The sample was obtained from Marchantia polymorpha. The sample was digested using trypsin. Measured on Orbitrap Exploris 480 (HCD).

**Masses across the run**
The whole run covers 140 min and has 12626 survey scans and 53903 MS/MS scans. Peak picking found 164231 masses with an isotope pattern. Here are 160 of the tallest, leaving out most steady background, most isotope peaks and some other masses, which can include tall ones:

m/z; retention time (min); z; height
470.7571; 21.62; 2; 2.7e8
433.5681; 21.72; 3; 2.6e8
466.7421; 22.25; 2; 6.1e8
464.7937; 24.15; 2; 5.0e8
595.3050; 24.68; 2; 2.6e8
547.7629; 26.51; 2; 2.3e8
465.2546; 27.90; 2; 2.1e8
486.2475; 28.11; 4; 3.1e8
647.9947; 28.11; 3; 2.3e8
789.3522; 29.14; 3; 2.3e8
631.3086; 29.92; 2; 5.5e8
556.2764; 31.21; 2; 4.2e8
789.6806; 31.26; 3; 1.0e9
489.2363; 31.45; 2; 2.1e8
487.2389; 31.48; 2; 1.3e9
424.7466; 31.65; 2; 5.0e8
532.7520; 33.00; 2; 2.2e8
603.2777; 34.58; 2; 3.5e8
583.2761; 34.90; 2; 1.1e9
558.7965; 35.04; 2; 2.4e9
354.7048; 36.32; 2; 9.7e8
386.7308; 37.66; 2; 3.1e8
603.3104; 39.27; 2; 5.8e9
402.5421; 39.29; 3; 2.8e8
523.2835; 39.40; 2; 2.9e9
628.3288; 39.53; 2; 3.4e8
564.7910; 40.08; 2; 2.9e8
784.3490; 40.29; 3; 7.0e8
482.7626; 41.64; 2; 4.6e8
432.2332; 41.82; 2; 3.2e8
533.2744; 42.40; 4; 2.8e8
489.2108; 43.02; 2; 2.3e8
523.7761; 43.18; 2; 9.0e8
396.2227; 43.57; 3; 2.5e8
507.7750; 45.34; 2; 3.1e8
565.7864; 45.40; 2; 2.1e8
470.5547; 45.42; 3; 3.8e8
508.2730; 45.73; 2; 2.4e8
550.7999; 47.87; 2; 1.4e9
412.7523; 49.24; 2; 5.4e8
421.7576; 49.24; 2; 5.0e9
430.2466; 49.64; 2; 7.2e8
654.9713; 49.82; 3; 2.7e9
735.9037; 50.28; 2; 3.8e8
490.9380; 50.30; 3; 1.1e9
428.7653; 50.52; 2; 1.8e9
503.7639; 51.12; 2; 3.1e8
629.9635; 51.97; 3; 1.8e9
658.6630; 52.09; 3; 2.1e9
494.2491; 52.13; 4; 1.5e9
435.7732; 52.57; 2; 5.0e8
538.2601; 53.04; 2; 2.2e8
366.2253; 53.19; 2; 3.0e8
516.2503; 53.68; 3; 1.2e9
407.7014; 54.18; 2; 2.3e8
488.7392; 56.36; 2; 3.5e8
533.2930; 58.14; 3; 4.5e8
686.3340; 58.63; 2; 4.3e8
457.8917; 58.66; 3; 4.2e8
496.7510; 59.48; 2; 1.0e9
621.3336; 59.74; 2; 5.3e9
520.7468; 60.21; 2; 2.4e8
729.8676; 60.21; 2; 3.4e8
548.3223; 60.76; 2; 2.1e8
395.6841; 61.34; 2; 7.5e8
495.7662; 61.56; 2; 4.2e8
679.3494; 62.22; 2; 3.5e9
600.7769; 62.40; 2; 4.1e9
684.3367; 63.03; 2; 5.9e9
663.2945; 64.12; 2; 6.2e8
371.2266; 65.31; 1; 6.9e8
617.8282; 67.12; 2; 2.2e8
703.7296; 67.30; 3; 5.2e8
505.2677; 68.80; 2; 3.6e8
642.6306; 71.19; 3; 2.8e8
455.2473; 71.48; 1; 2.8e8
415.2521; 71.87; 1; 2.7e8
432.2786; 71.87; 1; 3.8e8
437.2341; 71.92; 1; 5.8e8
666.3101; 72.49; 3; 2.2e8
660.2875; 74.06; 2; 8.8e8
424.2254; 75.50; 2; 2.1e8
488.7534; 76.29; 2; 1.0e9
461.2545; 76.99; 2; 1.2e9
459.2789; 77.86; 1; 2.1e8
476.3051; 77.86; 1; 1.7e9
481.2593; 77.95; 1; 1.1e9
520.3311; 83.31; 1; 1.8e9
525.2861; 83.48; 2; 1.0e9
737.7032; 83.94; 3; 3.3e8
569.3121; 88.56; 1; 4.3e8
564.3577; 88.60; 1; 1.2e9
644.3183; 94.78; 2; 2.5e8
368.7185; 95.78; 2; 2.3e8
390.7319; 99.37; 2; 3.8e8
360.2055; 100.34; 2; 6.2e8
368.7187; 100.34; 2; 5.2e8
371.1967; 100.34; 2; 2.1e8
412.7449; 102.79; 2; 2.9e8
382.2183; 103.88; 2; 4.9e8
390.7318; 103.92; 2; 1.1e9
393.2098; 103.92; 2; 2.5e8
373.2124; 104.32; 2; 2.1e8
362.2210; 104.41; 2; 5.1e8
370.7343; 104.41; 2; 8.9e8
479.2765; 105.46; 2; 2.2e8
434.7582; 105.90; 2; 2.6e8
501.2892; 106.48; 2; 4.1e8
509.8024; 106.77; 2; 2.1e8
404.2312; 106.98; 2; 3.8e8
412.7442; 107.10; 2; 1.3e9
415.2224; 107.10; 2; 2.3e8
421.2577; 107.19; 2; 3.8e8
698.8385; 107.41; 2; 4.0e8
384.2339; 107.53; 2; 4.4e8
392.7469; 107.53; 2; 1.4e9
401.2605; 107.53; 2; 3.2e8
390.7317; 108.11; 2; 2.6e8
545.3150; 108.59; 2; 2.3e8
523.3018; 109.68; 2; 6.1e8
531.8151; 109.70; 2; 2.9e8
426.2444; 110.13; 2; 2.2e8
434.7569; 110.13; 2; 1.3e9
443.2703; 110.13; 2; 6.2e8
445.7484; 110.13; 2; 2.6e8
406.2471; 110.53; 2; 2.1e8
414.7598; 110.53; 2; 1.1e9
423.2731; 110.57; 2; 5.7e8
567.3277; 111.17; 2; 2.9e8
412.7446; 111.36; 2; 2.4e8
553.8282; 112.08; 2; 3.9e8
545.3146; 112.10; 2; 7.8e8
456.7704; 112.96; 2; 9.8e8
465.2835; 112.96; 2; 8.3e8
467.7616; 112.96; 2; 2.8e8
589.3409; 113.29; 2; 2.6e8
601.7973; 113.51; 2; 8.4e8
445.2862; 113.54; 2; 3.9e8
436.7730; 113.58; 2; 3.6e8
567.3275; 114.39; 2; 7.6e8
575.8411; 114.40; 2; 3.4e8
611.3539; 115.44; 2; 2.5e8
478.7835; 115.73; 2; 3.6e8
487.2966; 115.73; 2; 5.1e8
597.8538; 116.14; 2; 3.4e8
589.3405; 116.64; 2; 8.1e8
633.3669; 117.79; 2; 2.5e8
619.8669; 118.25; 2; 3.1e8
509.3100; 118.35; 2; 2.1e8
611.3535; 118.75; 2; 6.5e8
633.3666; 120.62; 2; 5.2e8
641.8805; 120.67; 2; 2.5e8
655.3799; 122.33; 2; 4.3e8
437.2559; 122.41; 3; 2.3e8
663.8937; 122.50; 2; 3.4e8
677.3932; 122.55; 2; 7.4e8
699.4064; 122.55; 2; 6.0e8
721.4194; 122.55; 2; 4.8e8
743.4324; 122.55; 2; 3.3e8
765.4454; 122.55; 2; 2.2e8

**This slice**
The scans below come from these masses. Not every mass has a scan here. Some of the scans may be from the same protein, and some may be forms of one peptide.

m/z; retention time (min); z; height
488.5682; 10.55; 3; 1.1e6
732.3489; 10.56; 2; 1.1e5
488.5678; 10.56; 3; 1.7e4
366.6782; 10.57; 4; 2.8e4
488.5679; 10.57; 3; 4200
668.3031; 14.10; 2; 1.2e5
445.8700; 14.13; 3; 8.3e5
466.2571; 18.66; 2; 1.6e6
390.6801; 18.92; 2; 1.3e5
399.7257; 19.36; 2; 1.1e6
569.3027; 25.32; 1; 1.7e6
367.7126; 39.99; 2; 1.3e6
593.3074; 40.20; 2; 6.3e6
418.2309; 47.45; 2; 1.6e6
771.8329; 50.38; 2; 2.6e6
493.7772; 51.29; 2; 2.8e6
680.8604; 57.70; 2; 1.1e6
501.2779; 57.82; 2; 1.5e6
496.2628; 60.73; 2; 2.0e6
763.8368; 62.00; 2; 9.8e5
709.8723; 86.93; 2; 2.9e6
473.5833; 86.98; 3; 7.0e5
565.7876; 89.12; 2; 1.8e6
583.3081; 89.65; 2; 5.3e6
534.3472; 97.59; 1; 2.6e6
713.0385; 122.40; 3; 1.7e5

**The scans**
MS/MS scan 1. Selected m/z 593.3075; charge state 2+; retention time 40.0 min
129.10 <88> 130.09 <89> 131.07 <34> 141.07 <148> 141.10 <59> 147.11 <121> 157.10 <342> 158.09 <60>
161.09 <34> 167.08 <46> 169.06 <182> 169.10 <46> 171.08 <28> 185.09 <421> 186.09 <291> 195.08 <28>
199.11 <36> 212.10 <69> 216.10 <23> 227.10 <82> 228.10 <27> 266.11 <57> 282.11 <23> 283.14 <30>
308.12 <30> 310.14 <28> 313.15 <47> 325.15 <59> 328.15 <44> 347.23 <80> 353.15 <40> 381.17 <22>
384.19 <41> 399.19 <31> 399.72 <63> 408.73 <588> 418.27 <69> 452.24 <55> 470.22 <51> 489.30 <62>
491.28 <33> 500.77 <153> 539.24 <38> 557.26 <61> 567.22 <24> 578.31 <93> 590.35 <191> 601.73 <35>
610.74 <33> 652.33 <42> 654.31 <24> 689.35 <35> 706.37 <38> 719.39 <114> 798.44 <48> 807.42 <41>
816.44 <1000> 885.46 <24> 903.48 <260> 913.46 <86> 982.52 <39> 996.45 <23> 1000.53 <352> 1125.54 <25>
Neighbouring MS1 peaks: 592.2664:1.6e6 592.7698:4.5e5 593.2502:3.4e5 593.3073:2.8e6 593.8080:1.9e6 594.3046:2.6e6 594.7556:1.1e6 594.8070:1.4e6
Call: ANPSPETAASLK
Probability: 99%
Peak assignments:
y1-H2O: 129.10
y1-NH3: 130.09
y1: 147.11
internal PS-CO: 157.10
a2: 158.09
internal PS-H2O: 167.08
b2-NH3: 169.06
internal PS: 185.09
b2: 186.09
internal PE-CO: 199.11
internal NP: 212.10
internal PE: 227.10
b3-NH3: 266.11
b3: 283.14
internal PET-H2O: 310.14
internal PET: 328.15
y3: 347.23
b4-NH3: 353.15
internal PETA: 399.19
y8-H2O++: 399.72
y8++: 408.73
y4: 418.27
y9++: 452.24
internal PETAA: 470.22
y5: 489.30
y10++: 500.77
internal PETAAS: 557.26
y6: 590.35
y7: 719.39
y8-H2O: 798.44
y8: 816.44
y9-H2O: 885.46
y9: 903.48
y10-H2O: 982.52
y10: 1000.53

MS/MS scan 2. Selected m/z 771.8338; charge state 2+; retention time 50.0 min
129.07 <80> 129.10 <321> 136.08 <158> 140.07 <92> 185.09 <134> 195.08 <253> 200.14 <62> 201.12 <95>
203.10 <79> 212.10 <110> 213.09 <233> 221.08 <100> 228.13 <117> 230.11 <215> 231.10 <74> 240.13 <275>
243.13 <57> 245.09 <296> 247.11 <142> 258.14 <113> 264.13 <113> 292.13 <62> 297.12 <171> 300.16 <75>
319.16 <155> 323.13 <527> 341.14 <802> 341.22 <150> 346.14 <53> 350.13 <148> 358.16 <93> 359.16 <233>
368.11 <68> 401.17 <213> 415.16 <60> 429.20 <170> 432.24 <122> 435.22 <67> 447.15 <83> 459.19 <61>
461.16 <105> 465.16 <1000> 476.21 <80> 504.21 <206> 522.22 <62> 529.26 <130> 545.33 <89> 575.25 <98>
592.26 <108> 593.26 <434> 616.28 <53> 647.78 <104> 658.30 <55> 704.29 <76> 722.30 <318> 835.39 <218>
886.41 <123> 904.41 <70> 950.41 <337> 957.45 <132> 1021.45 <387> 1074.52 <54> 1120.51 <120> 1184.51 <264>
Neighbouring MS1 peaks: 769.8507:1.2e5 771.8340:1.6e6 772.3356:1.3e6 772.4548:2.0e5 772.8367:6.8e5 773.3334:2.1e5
Call: ETQYADIEKPM[Oxidation]SD
Probability: 99%
Peak assignments:
Imm-Y: 136.08
a2: 203.10
internal TQ-H2O: 212.10
b2-H2O: 213.09
y2: 221.08
internal TQ: 230.11
b2: 231.10
internal EK-H2O: 240.13
internal IE: 243.13
internal PM[Oxidation]: 245.09
internal EK: 258.14
internal QY-CO: 264.13
internal QY: 292.13
internal ADI: 300.16
b3-H2O: 341.14
internal YAD: 350.13
internal DIE: 358.16
b3: 359.16
y3: 368.11
y4-CH4SO: 401.17
internal ADIE: 429.20
y4-H2O: 447.15
y4: 465.16
b4-H2O: 504.21
b4: 522.22
y5-CH4SO: 529.26
b5-H2O: 575.25
b5: 593.26
y11-H2O++: 647.78
y6-CH4SO: 658.30
y6-H2O: 704.29
y6: 722.30
y7: 835.39
y8-CH4SO: 886.41
b8: 950.41
y9-CH4SO: 957.45
y9: 1021.45
y10-CH4SO: 1120.51
y10: 1184.51

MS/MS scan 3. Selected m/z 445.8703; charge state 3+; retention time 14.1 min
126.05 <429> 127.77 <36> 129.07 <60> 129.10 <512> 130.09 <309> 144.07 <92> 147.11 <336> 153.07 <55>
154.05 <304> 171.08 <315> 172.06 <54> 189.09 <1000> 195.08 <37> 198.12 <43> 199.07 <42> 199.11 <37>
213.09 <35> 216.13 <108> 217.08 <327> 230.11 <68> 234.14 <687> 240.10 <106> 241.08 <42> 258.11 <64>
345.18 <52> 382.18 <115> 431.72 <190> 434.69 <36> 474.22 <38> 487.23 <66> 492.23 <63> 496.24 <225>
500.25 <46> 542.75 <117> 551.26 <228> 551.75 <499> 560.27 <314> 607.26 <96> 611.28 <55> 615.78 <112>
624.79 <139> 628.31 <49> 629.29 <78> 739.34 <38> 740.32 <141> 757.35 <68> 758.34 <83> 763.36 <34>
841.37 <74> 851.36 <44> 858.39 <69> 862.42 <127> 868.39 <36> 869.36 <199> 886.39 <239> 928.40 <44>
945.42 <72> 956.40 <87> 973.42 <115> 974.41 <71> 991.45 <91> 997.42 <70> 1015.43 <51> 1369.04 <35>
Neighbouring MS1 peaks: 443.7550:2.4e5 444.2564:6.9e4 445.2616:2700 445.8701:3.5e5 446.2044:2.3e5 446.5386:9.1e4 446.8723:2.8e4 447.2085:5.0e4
Call: SEQEVRDEESK
Probability: 99%
Peak assignments:
y1-H2O: 129.10
y1-NH3: 130.09
y1: 147.11
a2: 189.09
b2-H2O: 199.07
y2-H2O: 216.13
b2: 217.08
internal EQ-CO: 230.11
y2: 234.14
internal EQ-H2O: 240.10
internal EQ: 258.11
y3-H2O: 345.18
y6++: 382.18
y7++: 431.72
y4-H2O: 474.22
y4: 492.23
y8++: 496.24
internal EVRD: 500.25
y9-H2O++: 551.26
y9-NH3++: 551.75
y9++: 560.27
y10-H2O++: 615.78
y10++: 624.79
y6: 763.36
y7: 862.42
a8: 945.42
b8-NH3: 956.40
b8: 973.42

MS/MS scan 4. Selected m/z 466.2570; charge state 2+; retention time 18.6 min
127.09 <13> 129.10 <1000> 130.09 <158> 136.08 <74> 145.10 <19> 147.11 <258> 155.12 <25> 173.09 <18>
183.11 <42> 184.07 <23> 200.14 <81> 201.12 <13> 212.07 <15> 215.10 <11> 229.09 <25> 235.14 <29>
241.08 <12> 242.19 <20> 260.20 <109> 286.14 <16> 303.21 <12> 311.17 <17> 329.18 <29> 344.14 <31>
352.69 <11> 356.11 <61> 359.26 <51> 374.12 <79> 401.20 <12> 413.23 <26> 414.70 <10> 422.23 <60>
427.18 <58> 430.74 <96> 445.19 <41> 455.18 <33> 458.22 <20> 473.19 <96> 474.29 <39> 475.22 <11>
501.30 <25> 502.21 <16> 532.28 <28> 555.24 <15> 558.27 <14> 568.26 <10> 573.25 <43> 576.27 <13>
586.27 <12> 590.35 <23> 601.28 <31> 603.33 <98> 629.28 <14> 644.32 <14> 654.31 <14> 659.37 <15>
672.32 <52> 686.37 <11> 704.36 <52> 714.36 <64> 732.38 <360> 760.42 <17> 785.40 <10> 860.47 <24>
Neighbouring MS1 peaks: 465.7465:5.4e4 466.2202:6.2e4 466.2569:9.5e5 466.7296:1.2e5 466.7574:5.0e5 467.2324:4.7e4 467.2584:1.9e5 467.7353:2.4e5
Call: AKEEDVIK
Probability: 99%
Peak assignments:
y1-H2O: 129.10
y1-NH3: 130.09
y1: 147.11
b2-NH3: 183.11
b2: 200.14
internal DV: 215.10
y2-H2O: 242.19
y2: 260.20
b3-H2O: 311.17
b3: 329.18
internal EDV: 344.14
internal EED-H2O: 356.11
y3: 359.26
internal EED: 374.12
y7-NH3++: 422.23
y7++: 430.74
b4: 458.22
internal EEDV: 473.19
y4: 474.29
internal KEED: 502.21
b5-H2O: 555.24
b5: 573.25
y5: 603.33
a6: 644.32
b6-H2O: 654.31
b6: 672.32
y6-H2O: 714.36
y6: 732.38
b7: 785.40
y7: 860.47

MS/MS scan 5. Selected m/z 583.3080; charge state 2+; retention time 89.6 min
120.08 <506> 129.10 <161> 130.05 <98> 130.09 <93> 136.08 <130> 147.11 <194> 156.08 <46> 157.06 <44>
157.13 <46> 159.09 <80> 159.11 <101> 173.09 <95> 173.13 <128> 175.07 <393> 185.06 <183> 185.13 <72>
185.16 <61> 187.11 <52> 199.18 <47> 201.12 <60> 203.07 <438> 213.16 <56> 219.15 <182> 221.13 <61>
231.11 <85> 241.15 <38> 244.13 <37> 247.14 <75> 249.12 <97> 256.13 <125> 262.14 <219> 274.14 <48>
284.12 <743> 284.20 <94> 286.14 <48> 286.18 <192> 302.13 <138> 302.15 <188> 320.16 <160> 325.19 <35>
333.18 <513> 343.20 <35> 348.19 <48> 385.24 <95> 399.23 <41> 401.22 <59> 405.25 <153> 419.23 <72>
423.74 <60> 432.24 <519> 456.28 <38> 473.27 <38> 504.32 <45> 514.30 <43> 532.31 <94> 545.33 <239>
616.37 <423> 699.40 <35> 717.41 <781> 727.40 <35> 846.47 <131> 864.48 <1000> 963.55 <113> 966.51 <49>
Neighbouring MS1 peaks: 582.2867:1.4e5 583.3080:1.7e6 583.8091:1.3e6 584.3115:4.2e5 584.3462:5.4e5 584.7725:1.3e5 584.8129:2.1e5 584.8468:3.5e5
Call: DSVFTAIVADK
Probability: 99%
Peak assignments:
Imm-F: 120.08
y1-H2O: 129.10
y1-NH3: 130.09
y1: 147.11
internal AI-CO: 157.13
internal SV-CO: 159.11
internal TA: 173.09
a2: 175.07
b2-H2O: 185.06
internal AI: 185.13
internal IV-CO: 185.16
internal SV: 187.11
b2: 203.07
internal IV: 213.16
internal VF-CO: 219.15
internal FT-CO: 221.13
internal FT-H2O: 231.11
y2-H2O: 244.13
internal VF: 247.14
internal FT: 249.12
y2: 262.14
a3: 274.14
b3-H2O: 284.12
internal AIV: 284.20
internal VAD: 286.14
internal TAI: 286.18
b3: 302.13
internal FTA-H2O: 302.15
internal FTA: 320.16
y3: 333.18
internal VFT: 348.19
internal TAIV: 385.24
internal IVAD: 399.23
internal VFTA: 419.23
y8-H2O++: 423.74
y4: 432.24
y9-H2O++: 473.27
y5: 545.33
y6: 616.37
y7-H2O: 699.40
y7: 717.41
y8-H2O: 846.47
y8: 864.48
y9: 963.55

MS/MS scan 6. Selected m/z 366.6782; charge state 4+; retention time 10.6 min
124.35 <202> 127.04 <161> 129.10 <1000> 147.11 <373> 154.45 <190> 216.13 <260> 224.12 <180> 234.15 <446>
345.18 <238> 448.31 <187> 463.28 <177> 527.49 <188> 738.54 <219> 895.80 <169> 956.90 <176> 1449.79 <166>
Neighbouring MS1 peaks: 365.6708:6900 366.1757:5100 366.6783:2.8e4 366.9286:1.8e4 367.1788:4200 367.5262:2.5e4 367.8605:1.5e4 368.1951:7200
Relative to scan 3, the neutral mass is about 128.09 Da heavier. Recurring here: scan 3's y1 and y2. Shifted by that mass: scan 3's b2 to 345.18 (b3 here).
Call: KSEQEVRDEESK
Probability: 90%
Peak assignments:
y1-H2O: 129.10
y1: 147.11
b2: 216.13
y2: 234.15
b3: 345.18

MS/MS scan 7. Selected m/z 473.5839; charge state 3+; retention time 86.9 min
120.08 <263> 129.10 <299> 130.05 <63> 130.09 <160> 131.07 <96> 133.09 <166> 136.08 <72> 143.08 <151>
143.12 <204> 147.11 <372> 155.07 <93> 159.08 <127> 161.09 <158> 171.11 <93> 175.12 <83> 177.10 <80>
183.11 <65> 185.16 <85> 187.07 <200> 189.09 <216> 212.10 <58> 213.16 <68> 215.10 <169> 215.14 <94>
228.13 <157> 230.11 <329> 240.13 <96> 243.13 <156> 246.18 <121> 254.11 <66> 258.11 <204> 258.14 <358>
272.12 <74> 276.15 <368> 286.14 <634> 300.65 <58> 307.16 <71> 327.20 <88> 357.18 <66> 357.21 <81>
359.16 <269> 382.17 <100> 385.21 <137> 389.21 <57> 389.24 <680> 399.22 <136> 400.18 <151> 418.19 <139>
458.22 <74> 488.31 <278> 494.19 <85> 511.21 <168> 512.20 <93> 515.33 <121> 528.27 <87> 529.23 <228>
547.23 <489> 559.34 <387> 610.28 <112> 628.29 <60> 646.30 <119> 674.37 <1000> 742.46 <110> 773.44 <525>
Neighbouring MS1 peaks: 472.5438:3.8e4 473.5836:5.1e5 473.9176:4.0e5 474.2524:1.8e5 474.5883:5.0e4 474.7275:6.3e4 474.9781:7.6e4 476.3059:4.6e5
Call: STTQEVVDAVLEK
Probability: 99%
Peak assignments:
y1-H2O: 129.10
y1-NH3: 130.09
internal AV-CO: 143.12
y1: 147.11
internal DA-CO: 159.08
a2: 161.09
internal AV: 171.11
internal VL-CO: 185.16
internal DA: 187.07
b2: 189.09
internal TQ-H2O: 212.10
internal VL: 213.16
internal VD: 215.10
internal LE-CO: 215.14
internal TQ: 230.11
internal LE: 243.13
internal QE: 258.11
y2-H2O: 258.14
b3-H2O: 272.12
y2: 276.15
internal VDA: 286.14
internal QEV: 357.18
internal TQE: 359.16
internal VVDA: 385.21
y3: 389.24
internal DAVL: 399.22
b4-H2O: 400.18
b4: 418.19
internal TQEV: 458.22
y4: 488.31
b5-H2O: 529.23
b5: 547.23
y5: 559.34
b6-H2O: 628.29
b6: 646.30
y6: 674.37
y7: 773.44

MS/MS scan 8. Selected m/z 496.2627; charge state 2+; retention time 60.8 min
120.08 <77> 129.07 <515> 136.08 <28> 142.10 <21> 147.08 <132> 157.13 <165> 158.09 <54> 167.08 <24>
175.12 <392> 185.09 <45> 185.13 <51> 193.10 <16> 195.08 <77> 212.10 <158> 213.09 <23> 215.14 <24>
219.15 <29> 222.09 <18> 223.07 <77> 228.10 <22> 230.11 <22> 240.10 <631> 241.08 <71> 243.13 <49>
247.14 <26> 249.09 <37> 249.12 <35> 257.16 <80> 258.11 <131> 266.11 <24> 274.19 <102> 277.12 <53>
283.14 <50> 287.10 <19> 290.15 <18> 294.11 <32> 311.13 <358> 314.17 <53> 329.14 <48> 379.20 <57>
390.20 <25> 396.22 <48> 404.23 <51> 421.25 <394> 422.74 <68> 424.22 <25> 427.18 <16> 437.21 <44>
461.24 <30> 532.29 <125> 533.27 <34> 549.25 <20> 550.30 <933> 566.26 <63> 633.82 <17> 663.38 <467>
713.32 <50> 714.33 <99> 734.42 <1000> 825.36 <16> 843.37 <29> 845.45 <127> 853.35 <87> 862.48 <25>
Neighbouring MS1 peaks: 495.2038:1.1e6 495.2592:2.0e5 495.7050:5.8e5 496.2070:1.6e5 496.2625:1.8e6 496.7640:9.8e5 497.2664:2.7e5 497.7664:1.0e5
Call: EQAIEFVR
Probability: 99%
Peak assignments:
Imm-F: 120.08
internal AI-CO: 157.13
y1-NH3: 158.09
y1: 175.12
internal AI: 185.13
internal IE-CO: 215.14
internal FV-CO: 219.15
a2: 230.11
b2-H2O: 240.10
b2-NH3: 241.08
internal IE: 243.13
internal FV: 247.14
internal EF-CO: 249.12
y2-NH3: 257.16
b2: 258.11
y2: 274.19
internal EF: 277.12
b3-H2O: 311.13
internal AIE: 314.17
b3: 329.14
internal IEF: 390.20
y3-NH3: 404.23
y3: 421.25
y7-H2O++: 422.74
b4-H2O: 424.22
internal AIEF: 461.24
y4-H2O: 532.29
y4-NH3: 533.27
y4: 550.30
y5: 663.38
y6: 734.42
y7-NH3: 845.45
y7: 862.48

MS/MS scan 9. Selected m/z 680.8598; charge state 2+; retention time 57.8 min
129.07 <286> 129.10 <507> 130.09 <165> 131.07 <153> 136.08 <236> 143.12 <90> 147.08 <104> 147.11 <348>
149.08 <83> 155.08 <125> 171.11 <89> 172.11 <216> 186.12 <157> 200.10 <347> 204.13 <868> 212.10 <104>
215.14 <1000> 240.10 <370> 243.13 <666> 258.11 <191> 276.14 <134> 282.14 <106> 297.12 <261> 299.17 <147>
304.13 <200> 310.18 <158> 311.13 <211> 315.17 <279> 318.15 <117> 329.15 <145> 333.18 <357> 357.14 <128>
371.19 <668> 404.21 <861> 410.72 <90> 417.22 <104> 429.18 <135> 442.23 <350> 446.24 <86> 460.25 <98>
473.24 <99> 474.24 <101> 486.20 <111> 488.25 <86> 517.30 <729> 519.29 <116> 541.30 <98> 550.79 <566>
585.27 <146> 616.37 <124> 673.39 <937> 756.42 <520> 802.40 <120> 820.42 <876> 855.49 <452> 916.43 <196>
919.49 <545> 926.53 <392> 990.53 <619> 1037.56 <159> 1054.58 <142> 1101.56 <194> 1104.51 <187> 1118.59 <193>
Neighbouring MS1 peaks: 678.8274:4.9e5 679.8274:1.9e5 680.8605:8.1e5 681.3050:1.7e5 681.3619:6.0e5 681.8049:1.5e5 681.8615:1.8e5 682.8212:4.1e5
Call: LEQAVM[Oxidation]GVIAEGK
Probability: 99%
Peak assignments:
y1-H2O: 129.10
y1-NH3: 130.09
internal AV-CO: 143.12
y1: 147.11
internal AV: 171.11
internal QA-CO: 172.11
y2-H2O: 186.12
internal QA: 200.10
y2: 204.13
a2: 215.14
internal EQ-H2O: 240.10
b2: 243.13
internal EQ: 258.11
internal QAV: 299.17
internal VM[Oxidation]G: 304.13
internal EQA-H2O: 311.13
y3-H2O: 315.17
internal AVM[Oxidation]: 318.15
internal EQA: 329.15
y3: 333.18
b3: 371.19
y4: 404.21
y8++: 410.72
internal M[Oxidation]GVI: 417.22
b4: 442.23
y9++: 460.25
y5: 517.30
b5: 541.30
y11-H2O++: 550.79
y6: 616.37
y7: 673.39
y8-CH4SO: 756.42
y8: 820.42
y9-CH4SO: 855.49
y9: 919.49
y10-CH4SO: 926.53
y10: 990.53
y11-CH4SO: 1054.58
y11-NH3: 1101.56
y11: 1118.59

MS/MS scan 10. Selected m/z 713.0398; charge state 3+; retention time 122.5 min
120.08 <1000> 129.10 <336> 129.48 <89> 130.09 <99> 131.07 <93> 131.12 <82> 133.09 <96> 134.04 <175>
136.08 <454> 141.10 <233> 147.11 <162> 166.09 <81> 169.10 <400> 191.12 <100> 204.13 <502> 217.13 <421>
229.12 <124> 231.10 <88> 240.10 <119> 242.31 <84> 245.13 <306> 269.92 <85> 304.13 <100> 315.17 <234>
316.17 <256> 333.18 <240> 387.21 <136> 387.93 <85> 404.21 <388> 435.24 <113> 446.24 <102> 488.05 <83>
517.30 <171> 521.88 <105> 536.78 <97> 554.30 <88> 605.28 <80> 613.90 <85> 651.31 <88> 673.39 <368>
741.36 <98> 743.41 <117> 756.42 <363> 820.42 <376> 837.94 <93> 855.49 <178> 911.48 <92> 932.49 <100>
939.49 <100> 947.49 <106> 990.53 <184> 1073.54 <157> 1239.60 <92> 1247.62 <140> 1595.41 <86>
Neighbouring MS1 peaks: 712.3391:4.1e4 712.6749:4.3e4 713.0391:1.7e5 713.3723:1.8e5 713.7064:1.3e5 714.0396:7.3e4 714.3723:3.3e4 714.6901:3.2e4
Compared with scan 9, the neutral mass is about 776.39 Da heavier. The peaks in common include that scan's y1, y2, y3, y4, y5, y7, y8 and y10.
Call: FPAFADKLEQAVM[Oxidation]GVIAEGK
Probability: 99%
Peak assignments:
Imm-F: 120.08
y1-H2O: 129.10
y1-NH3: 130.09
internal PA-CO: 141.10
y1: 147.11
internal PA: 169.10
y2: 204.13
a2: 217.13
b2: 245.13
internal VM[Oxidation]G: 304.13
y3-H2O: 315.17
b3: 316.17
y3: 333.18
y4: 404.21
y5: 517.30
y7: 673.39
y8-CH4SO: 756.42
y8: 820.42
y16++: 837.94
y9-CH4SO: 855.49
y17++: 911.48
y10: 990.53
y12: 1247.62

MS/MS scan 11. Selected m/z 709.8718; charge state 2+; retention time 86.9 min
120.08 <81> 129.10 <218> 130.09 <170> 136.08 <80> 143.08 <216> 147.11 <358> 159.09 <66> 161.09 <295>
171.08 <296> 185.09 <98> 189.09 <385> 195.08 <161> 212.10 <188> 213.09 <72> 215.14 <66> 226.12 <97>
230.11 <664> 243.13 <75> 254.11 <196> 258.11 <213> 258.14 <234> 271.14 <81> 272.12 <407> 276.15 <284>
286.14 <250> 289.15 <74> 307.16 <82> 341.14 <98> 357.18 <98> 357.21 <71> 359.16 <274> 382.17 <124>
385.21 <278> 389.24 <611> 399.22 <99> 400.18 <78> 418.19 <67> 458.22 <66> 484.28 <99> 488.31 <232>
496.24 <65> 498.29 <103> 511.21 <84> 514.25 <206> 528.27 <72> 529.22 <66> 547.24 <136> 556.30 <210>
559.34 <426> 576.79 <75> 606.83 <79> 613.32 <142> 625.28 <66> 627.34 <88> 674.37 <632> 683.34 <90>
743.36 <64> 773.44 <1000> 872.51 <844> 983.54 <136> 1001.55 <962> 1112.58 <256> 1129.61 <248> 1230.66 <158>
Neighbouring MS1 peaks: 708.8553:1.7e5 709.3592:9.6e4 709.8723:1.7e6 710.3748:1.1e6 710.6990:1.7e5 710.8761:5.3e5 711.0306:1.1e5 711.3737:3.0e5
The same neutral mass as scan 7, in a different charge state and at about the same time. The peaks in common include scan 7's b5, y1, y2, y3, y4, y5, y6 and y7.
Call: STTQEVVDAVLEK
Probability: 99%
Peak assignments:
y1-H2O: 129.10
y1-NH3: 130.09
y1: 147.11
a2: 161.09
b2-H2O: 171.08
b2: 189.09
internal TQ-H2O: 212.10
internal LE-CO: 215.14
internal TQ: 230.11
internal LE: 243.13
internal QE: 258.11
y2-H2O: 258.14
b3-H2O: 272.12
y2: 276.15
internal VDA: 286.14
internal TQE-H2O: 341.14
internal QEV: 357.18
internal TQE: 359.16
internal VVDA: 385.21
y3: 389.24
internal DAVL: 399.22
b4-H2O: 400.18
b4: 418.19
internal TQEV: 458.22
y4: 488.31
b5-H2O: 529.22
b5: 547.24
y10-H2O++: 556.30
y5: 559.34
y11-H2O++: 606.83
y6: 674.37
y7: 773.44
y8: 872.51
y9-H2O: 983.54
y9: 1001.55
y10-NH3: 1112.58
y10: 1129.61
y11: 1230.66

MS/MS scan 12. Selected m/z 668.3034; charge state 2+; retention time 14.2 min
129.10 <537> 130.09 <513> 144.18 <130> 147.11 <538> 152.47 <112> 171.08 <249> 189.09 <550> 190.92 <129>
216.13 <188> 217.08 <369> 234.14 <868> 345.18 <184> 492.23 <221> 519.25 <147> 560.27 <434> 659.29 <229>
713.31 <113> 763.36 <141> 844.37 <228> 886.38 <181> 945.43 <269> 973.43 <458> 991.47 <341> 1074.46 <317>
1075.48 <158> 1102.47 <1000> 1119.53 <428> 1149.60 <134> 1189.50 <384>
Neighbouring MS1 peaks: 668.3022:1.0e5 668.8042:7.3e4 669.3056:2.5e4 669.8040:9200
Same neutral mass as scan 3, in a different charge state and at about the same time. Recurring here: scan 3's b2, b8, y1, y2, y4, y6 and y9++.
Call: SEQEVRDEESK
Probability: 99%
Peak assignments:
y1-H2O: 129.10
y1-NH3: 130.09
y1: 147.11
a2: 189.09
y2-H2O: 216.13
b2: 217.08
y2: 234.14
y3-H2O: 345.18
y4: 492.23
y9++: 560.27
prec-H2O++: 659.29
y6: 763.36
b7: 844.37
a8: 945.43
b8: 973.43
y8: 991.47
b9: 1102.47
y9: 1119.53
b10: 1189.50

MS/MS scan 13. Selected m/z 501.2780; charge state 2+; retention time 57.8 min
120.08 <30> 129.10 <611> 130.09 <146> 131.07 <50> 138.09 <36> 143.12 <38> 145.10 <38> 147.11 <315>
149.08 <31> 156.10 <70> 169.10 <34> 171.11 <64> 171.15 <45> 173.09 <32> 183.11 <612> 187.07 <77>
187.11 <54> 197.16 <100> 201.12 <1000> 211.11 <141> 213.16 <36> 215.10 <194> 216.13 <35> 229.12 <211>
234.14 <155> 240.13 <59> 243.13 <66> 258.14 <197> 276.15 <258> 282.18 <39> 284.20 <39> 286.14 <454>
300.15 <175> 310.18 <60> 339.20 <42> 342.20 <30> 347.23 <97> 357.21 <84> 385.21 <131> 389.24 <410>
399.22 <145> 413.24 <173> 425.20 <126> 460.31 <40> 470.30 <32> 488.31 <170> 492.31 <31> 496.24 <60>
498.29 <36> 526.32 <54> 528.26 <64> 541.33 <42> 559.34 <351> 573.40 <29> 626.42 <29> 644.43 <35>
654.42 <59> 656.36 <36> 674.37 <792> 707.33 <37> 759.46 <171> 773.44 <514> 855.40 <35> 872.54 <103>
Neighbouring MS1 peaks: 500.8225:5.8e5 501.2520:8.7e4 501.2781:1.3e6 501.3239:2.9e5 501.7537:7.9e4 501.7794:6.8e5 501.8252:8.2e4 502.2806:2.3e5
Relative to scan 11, this peptide measures about 417.19 Da lighter. Shared peaks include scan 11's y1, y2, y3, y4, y5, y6 and y7.
Call: EVVDAVLEK
Probability: 99%
Peak assignments:
y1-H2O: 129.10
y1-NH3: 130.09
internal AV-CO: 143.12
y1: 147.11
internal AV: 171.11
internal DA: 187.07
internal VD-CO: 187.11
a2: 201.12
b2-H2O: 211.11
internal VL: 213.16
internal VD: 215.10
b2: 229.12
internal LE: 243.13
y2-H2O: 258.14
y2: 276.15
internal AVL: 284.20
internal VDA: 286.14
b3-H2O: 310.18
internal VLE: 342.20
internal VVDA: 385.21
y3: 389.24
internal DAVL: 399.22
internal AVLE: 413.24
b4-H2O: 425.20
y4-H2O: 470.30
y4: 488.31
b5-H2O: 496.24
y5-H2O: 541.33
y5: 559.34
y6-H2O: 656.36
y6: 674.37
y7: 773.44

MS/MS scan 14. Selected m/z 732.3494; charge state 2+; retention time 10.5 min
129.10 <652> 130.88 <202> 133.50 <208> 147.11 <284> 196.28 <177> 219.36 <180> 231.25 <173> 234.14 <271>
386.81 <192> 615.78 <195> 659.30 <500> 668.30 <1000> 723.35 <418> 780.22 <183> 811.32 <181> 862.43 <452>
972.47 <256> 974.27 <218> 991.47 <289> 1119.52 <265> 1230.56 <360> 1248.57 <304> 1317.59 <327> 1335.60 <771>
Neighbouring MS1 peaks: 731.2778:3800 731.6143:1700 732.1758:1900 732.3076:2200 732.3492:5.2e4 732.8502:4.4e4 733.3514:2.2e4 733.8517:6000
Compared with scan 12, this peptide measures about 128.09 Da heavier. Recurring here: that scan's y1, y2, y8 and y9. Shifted by that mass: scan 12's b7 to 972.47 (b8 here), b9 to 1230.56 (b10 here), b10 to 1317.59 (b11 here).
Call: KSEQEVRDEESK
Probability: 99%
Peak assignments:
y1-H2O: 129.10
y1: 147.11
y2: 234.14
b10++: 615.78
b11++: 659.30
y11++: 668.30
prec-H2O++: 723.35
y7: 862.43
b8: 972.47
y8: 991.47
y9: 1119.52
b10: 1230.56
y10: 1248.57
b11: 1317.59
y11: 1335.60

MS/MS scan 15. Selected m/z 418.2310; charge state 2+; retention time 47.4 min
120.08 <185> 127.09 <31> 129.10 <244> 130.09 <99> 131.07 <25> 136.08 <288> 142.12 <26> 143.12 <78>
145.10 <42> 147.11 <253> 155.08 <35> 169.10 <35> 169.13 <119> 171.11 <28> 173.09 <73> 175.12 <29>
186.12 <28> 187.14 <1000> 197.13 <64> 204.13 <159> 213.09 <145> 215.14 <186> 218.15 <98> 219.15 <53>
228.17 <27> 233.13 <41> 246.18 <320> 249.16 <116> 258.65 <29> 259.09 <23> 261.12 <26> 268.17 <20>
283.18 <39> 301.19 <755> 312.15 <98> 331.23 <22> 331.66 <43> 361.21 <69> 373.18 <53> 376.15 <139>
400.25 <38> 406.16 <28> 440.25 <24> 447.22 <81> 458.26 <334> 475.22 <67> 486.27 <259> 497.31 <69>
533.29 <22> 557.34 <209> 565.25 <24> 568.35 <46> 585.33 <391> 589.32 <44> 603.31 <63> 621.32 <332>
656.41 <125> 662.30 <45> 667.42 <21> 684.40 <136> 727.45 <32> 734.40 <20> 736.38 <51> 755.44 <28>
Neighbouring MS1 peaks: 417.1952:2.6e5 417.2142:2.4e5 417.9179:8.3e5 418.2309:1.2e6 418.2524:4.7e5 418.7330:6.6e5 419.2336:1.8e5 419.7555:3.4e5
Call: TLYPDVK
Probability: 95%
Peak assignments:
y1-H2O: 129.10
y1-NH3: 130.09
Imm-Y: 136.08
y1: 147.11
a2: 187.14
b2-H2O: 197.13
b2: 215.14
y2-H2O: 228.17
y2: 246.18
internal PDV: 312.15
y3: 361.21
internal YPD: 376.15
y4-H2O: 440.25
y4: 458.26
internal YPDV: 475.22
y5-H2O: 603.31
y5: 621.32
y6: 734.40
Further peaks fit a co-eluting peptide: RESLVVAPVPGK (3+), giving y2 204.13, y3 301.19, b3 373.18, y4 400.25, b4 486.27, y5 497.31, y6 568.35, b5 585.33, y7 667.42, b6 684.40, b7 755.44

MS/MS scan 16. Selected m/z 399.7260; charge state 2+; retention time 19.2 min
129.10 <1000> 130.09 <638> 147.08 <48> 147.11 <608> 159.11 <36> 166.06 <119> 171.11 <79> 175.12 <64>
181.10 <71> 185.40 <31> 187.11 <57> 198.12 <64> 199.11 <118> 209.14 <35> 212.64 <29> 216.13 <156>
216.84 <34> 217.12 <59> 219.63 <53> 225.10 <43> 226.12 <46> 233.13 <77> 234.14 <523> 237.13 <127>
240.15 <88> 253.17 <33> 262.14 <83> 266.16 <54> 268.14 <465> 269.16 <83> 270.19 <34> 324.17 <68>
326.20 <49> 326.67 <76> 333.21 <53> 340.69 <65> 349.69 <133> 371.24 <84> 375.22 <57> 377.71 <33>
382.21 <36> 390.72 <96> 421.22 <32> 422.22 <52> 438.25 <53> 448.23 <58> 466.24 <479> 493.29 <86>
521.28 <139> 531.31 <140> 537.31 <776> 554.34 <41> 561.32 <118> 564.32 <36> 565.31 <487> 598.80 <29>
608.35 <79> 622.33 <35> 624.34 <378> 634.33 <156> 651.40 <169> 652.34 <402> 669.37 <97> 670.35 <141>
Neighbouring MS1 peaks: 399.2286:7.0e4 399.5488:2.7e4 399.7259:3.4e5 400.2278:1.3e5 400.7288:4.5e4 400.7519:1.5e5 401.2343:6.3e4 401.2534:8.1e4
Call: [Gln->pyro-Glu]-QRPTVSK
Probability: 90%
Peak assignments:
y1-H2O: 129.10
y1-NH3: 130.09
y1: 147.11
internal VS-CO: 159.11
internal PT-CO: 171.11
internal PT-H2O: 181.10
internal VS: 187.11
internal PT: 199.11
y2-H2O: 216.13
y2-NH3: 217.12
y2: 234.14
a2: 240.15
y5++: 266.16
b2: 268.14
b6++: 326.67
y3: 333.21
prec-H2O++: 390.72
a4: 438.25
b4-H2O: 448.23
b4: 466.24
y5: 531.31
a5: 537.31
b5: 565.31
a6: 624.34
b6-H2O: 634.33
b6: 652.34

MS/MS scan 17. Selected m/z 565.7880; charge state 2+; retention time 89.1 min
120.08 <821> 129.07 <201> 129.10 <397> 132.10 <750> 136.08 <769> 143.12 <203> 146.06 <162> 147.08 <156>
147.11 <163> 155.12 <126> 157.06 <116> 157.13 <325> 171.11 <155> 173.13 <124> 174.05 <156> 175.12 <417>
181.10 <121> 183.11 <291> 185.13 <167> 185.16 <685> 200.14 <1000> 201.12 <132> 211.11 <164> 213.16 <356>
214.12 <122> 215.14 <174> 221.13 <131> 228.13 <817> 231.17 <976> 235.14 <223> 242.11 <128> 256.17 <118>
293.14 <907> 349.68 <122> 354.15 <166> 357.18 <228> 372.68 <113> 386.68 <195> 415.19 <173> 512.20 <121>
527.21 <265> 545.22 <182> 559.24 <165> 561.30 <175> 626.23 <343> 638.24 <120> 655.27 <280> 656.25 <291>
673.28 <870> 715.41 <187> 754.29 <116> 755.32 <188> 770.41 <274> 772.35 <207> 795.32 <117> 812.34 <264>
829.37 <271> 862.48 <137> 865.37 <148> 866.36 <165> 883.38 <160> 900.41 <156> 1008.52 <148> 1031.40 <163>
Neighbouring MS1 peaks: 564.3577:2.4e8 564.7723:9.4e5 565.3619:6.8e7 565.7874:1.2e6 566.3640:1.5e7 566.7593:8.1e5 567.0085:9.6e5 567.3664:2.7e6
Call: not identified

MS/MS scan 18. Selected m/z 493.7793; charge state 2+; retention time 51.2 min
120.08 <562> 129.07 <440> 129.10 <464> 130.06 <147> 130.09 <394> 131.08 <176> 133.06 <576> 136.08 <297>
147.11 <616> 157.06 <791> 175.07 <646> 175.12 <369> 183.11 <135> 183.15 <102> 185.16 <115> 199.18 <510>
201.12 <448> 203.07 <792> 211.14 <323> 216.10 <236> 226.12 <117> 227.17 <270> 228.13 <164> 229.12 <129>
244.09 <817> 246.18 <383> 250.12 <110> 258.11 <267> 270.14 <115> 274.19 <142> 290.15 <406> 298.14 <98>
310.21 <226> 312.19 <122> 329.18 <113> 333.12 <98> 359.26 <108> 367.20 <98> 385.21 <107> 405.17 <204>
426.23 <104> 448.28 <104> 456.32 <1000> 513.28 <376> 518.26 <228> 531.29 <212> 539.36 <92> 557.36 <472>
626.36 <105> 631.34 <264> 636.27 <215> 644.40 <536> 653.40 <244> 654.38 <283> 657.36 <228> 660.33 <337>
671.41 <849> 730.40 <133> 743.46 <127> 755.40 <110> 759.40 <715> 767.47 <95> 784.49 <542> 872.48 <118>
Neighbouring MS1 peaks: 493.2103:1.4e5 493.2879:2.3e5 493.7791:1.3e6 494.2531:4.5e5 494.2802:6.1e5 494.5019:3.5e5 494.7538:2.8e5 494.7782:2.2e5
Call: SDLNTPLVK
Probability: 99%
Peak assignments:
y1-H2O: 129.10
y1-NH3: 130.09
y1: 147.11
a2: 175.07
b2: 203.07
y2: 246.18
b3-H2O: 298.14
internal PLV: 310.21
internal TPL: 312.19
internal LNT: 329.18
y3: 359.26
internal LNTP: 426.23
y4: 456.32
y5: 557.36
y6-H2O: 653.40
y6-NH3: 654.38
y6: 671.41
y7-NH3: 767.47
y7: 784.49

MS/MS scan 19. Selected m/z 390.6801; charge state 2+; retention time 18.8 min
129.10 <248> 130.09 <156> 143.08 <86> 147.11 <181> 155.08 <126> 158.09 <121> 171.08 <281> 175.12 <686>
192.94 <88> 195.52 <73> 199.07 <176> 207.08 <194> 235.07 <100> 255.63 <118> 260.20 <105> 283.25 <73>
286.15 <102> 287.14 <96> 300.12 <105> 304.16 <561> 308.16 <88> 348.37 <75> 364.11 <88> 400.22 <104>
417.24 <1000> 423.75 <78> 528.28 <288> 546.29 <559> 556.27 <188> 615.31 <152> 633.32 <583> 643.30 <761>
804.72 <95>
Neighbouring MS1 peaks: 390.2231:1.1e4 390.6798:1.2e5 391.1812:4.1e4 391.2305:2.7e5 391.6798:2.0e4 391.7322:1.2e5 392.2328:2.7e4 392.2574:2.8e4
Call: M[Oxidation]SEAQAK
Probability: 98%
Peak assignments:
y1-H2O: 129.10
y1-NH3: 130.09
y1: 147.11
b2-CH4SO: 171.08
a2: 207.08
b2: 235.07
b3-CH4SO: 300.12
y6-H2O++: 308.16
b3: 364.11
y4-NH3: 400.22
y4: 417.24
y5-H2O: 528.28
y5: 546.29
y6-H2O: 615.31
y6: 633.32

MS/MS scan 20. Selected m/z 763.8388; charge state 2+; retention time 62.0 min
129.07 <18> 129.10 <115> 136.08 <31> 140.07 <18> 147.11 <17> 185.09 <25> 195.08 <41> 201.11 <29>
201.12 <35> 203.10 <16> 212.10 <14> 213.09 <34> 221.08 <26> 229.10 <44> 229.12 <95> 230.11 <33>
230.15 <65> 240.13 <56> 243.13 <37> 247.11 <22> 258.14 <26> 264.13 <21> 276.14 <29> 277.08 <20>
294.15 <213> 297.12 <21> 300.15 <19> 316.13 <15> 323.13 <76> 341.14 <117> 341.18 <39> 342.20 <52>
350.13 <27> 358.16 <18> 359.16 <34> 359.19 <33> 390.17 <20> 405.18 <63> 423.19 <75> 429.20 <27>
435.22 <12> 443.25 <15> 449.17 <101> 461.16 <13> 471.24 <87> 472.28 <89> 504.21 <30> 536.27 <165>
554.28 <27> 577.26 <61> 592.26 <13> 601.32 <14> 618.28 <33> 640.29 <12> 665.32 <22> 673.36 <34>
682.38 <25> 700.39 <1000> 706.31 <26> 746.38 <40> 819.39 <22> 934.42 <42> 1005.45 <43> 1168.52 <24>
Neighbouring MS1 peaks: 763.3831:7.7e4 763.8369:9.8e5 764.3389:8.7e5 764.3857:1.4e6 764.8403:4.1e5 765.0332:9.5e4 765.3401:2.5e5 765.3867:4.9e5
Compared with scan 2, the neutral mass is about 15.99 Da lighter. Recurring here: that scan's b3 and y2. Shifted by that mass: scan 2's y4 to 449.17, y6 to 706.31, y7 to 819.39, y9 to 1005.45, y10 to 1168.52.
Call: ETQYADIEKPMSD
Probability: 99%
Peak assignments:
Imm-Y: 136.08
a2: 203.10
b2-H2O: 213.09
y2: 221.08
b3-H2O: 341.14
b3: 359.16
y4: 449.17
b4-H2O: 504.21
y5: 577.26
y6: 706.31
y7: 819.39
y8: 934.42
y9: 1005.45
y10: 1168.52

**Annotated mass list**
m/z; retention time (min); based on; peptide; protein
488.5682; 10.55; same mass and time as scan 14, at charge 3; KSEQEVRDEESK; Delta(24)-sterol reductase (A0A176VRE0)
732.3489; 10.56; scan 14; KSEQEVRDEESK; Delta(24)-sterol reductase (A0A176VRE0)
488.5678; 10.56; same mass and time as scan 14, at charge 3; KSEQEVRDEESK; Delta(24)-sterol reductase (A0A176VRE0)
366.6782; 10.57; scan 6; KSEQEVRDEESK; Delta(24)-sterol reductase (A0A176VRE0)
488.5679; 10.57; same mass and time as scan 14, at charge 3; KSEQEVRDEESK; Delta(24)-sterol reductase (A0A176VRE0)
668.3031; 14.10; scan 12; SEQEVRDEESK; Delta(24)-sterol reductase (A0A176VRE0)
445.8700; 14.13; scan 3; SEQEVRDEESK; Delta(24)-sterol reductase (A0A176VRE0)
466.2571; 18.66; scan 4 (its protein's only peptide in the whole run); AKEEDVIK; GST N-terminal domain-containing protein (A0A176WL13) (rests on one peptide)
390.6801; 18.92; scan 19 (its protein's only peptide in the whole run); M[Oxidation]SEAQAK; Small VCP/p97-interacting protein (A0A2R6X2U9) (rests on one peptide)
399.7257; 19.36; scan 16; [Gln->pyro-Glu]-QRPTVSK; Vesicle-fusing ATPase (A0A176VH70)
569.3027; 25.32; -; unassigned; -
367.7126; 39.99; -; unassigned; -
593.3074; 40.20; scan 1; ANPSPETAASLK; 26S proteasome regulatory subunit RPN7 (A0A176WFP0)
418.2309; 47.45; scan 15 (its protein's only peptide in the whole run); TLYPDVK; GDT1 family protein (A0A176VNJ6) (rests on one peptide)
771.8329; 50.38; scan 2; ETQYADIEKPM[Oxidation]SD; Delta(24)-sterol reductase (A0A176VRE0)
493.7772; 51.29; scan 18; SDLNTPLVK; Delta(24)-sterol reductase (A0A176VRE0)
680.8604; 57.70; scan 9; LEQAVM[Oxidation]GVIAEGK; Isopropylmalate dehydrogenase-like domain-containing protein (A0A176WIK8)
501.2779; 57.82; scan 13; EVVDAVLEK; Isopropylmalate dehydrogenase-like domain-containing protein (A0A176WIK8)
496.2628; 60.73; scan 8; EQAIEFVR; Vesicle-fusing ATPase (A0A176VH70)
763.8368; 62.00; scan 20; ETQYADIEKPMSD; Delta(24)-sterol reductase (A0A176VRE0)
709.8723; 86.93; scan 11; STTQEVVDAVLEK; Isopropylmalate dehydrogenase-like domain-containing protein (A0A176WIK8)
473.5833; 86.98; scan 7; STTQEVVDAVLEK; Isopropylmalate dehydrogenase-like domain-containing protein (A0A176WIK8)
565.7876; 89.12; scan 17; unassigned; -
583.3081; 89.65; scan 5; DSVFTAIVADK; 26S proteasome regulatory subunit RPN7 (A0A176WFP0)
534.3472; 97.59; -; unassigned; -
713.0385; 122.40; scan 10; FPAFADKLEQAVM[Oxidation]GVIAEGK; Isopropylmalate dehydrogenase-like domain-containing protein (A0A176WIK8)

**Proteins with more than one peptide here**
- Scans 1 and 5: 2 peptides of 26S proteasome regulatory subunit RPN7 (AXG93_2018s1130, A0A176WFP0). These scans cover residues 27-49 of its 391 residues.
- Scans 2, 3, 6, 12, 14, 18 and 20: 4 peptides of Delta(24)-sterol reductase (AXG93_3544s1030, A0A176VRE0). These scans cover residues 2-10, 542-553 and 556-568 of its 568 residues.
- Scans 7, 9, 10, 11 and 13: 4 peptides of Isopropylmalate dehydrogenase-like domain-containing protein (AXG93_1913s1520, A0A176WIK8). These scans cover residues 346-365 and 375-387 of its 390 residues.
- Scans 8 and 16: 2 peptides of Vesicle-fusing ATPase (AXG93_1847s1450, A0A176VH70). These scans cover residues 388-395 and 806-812 of its 829 residues.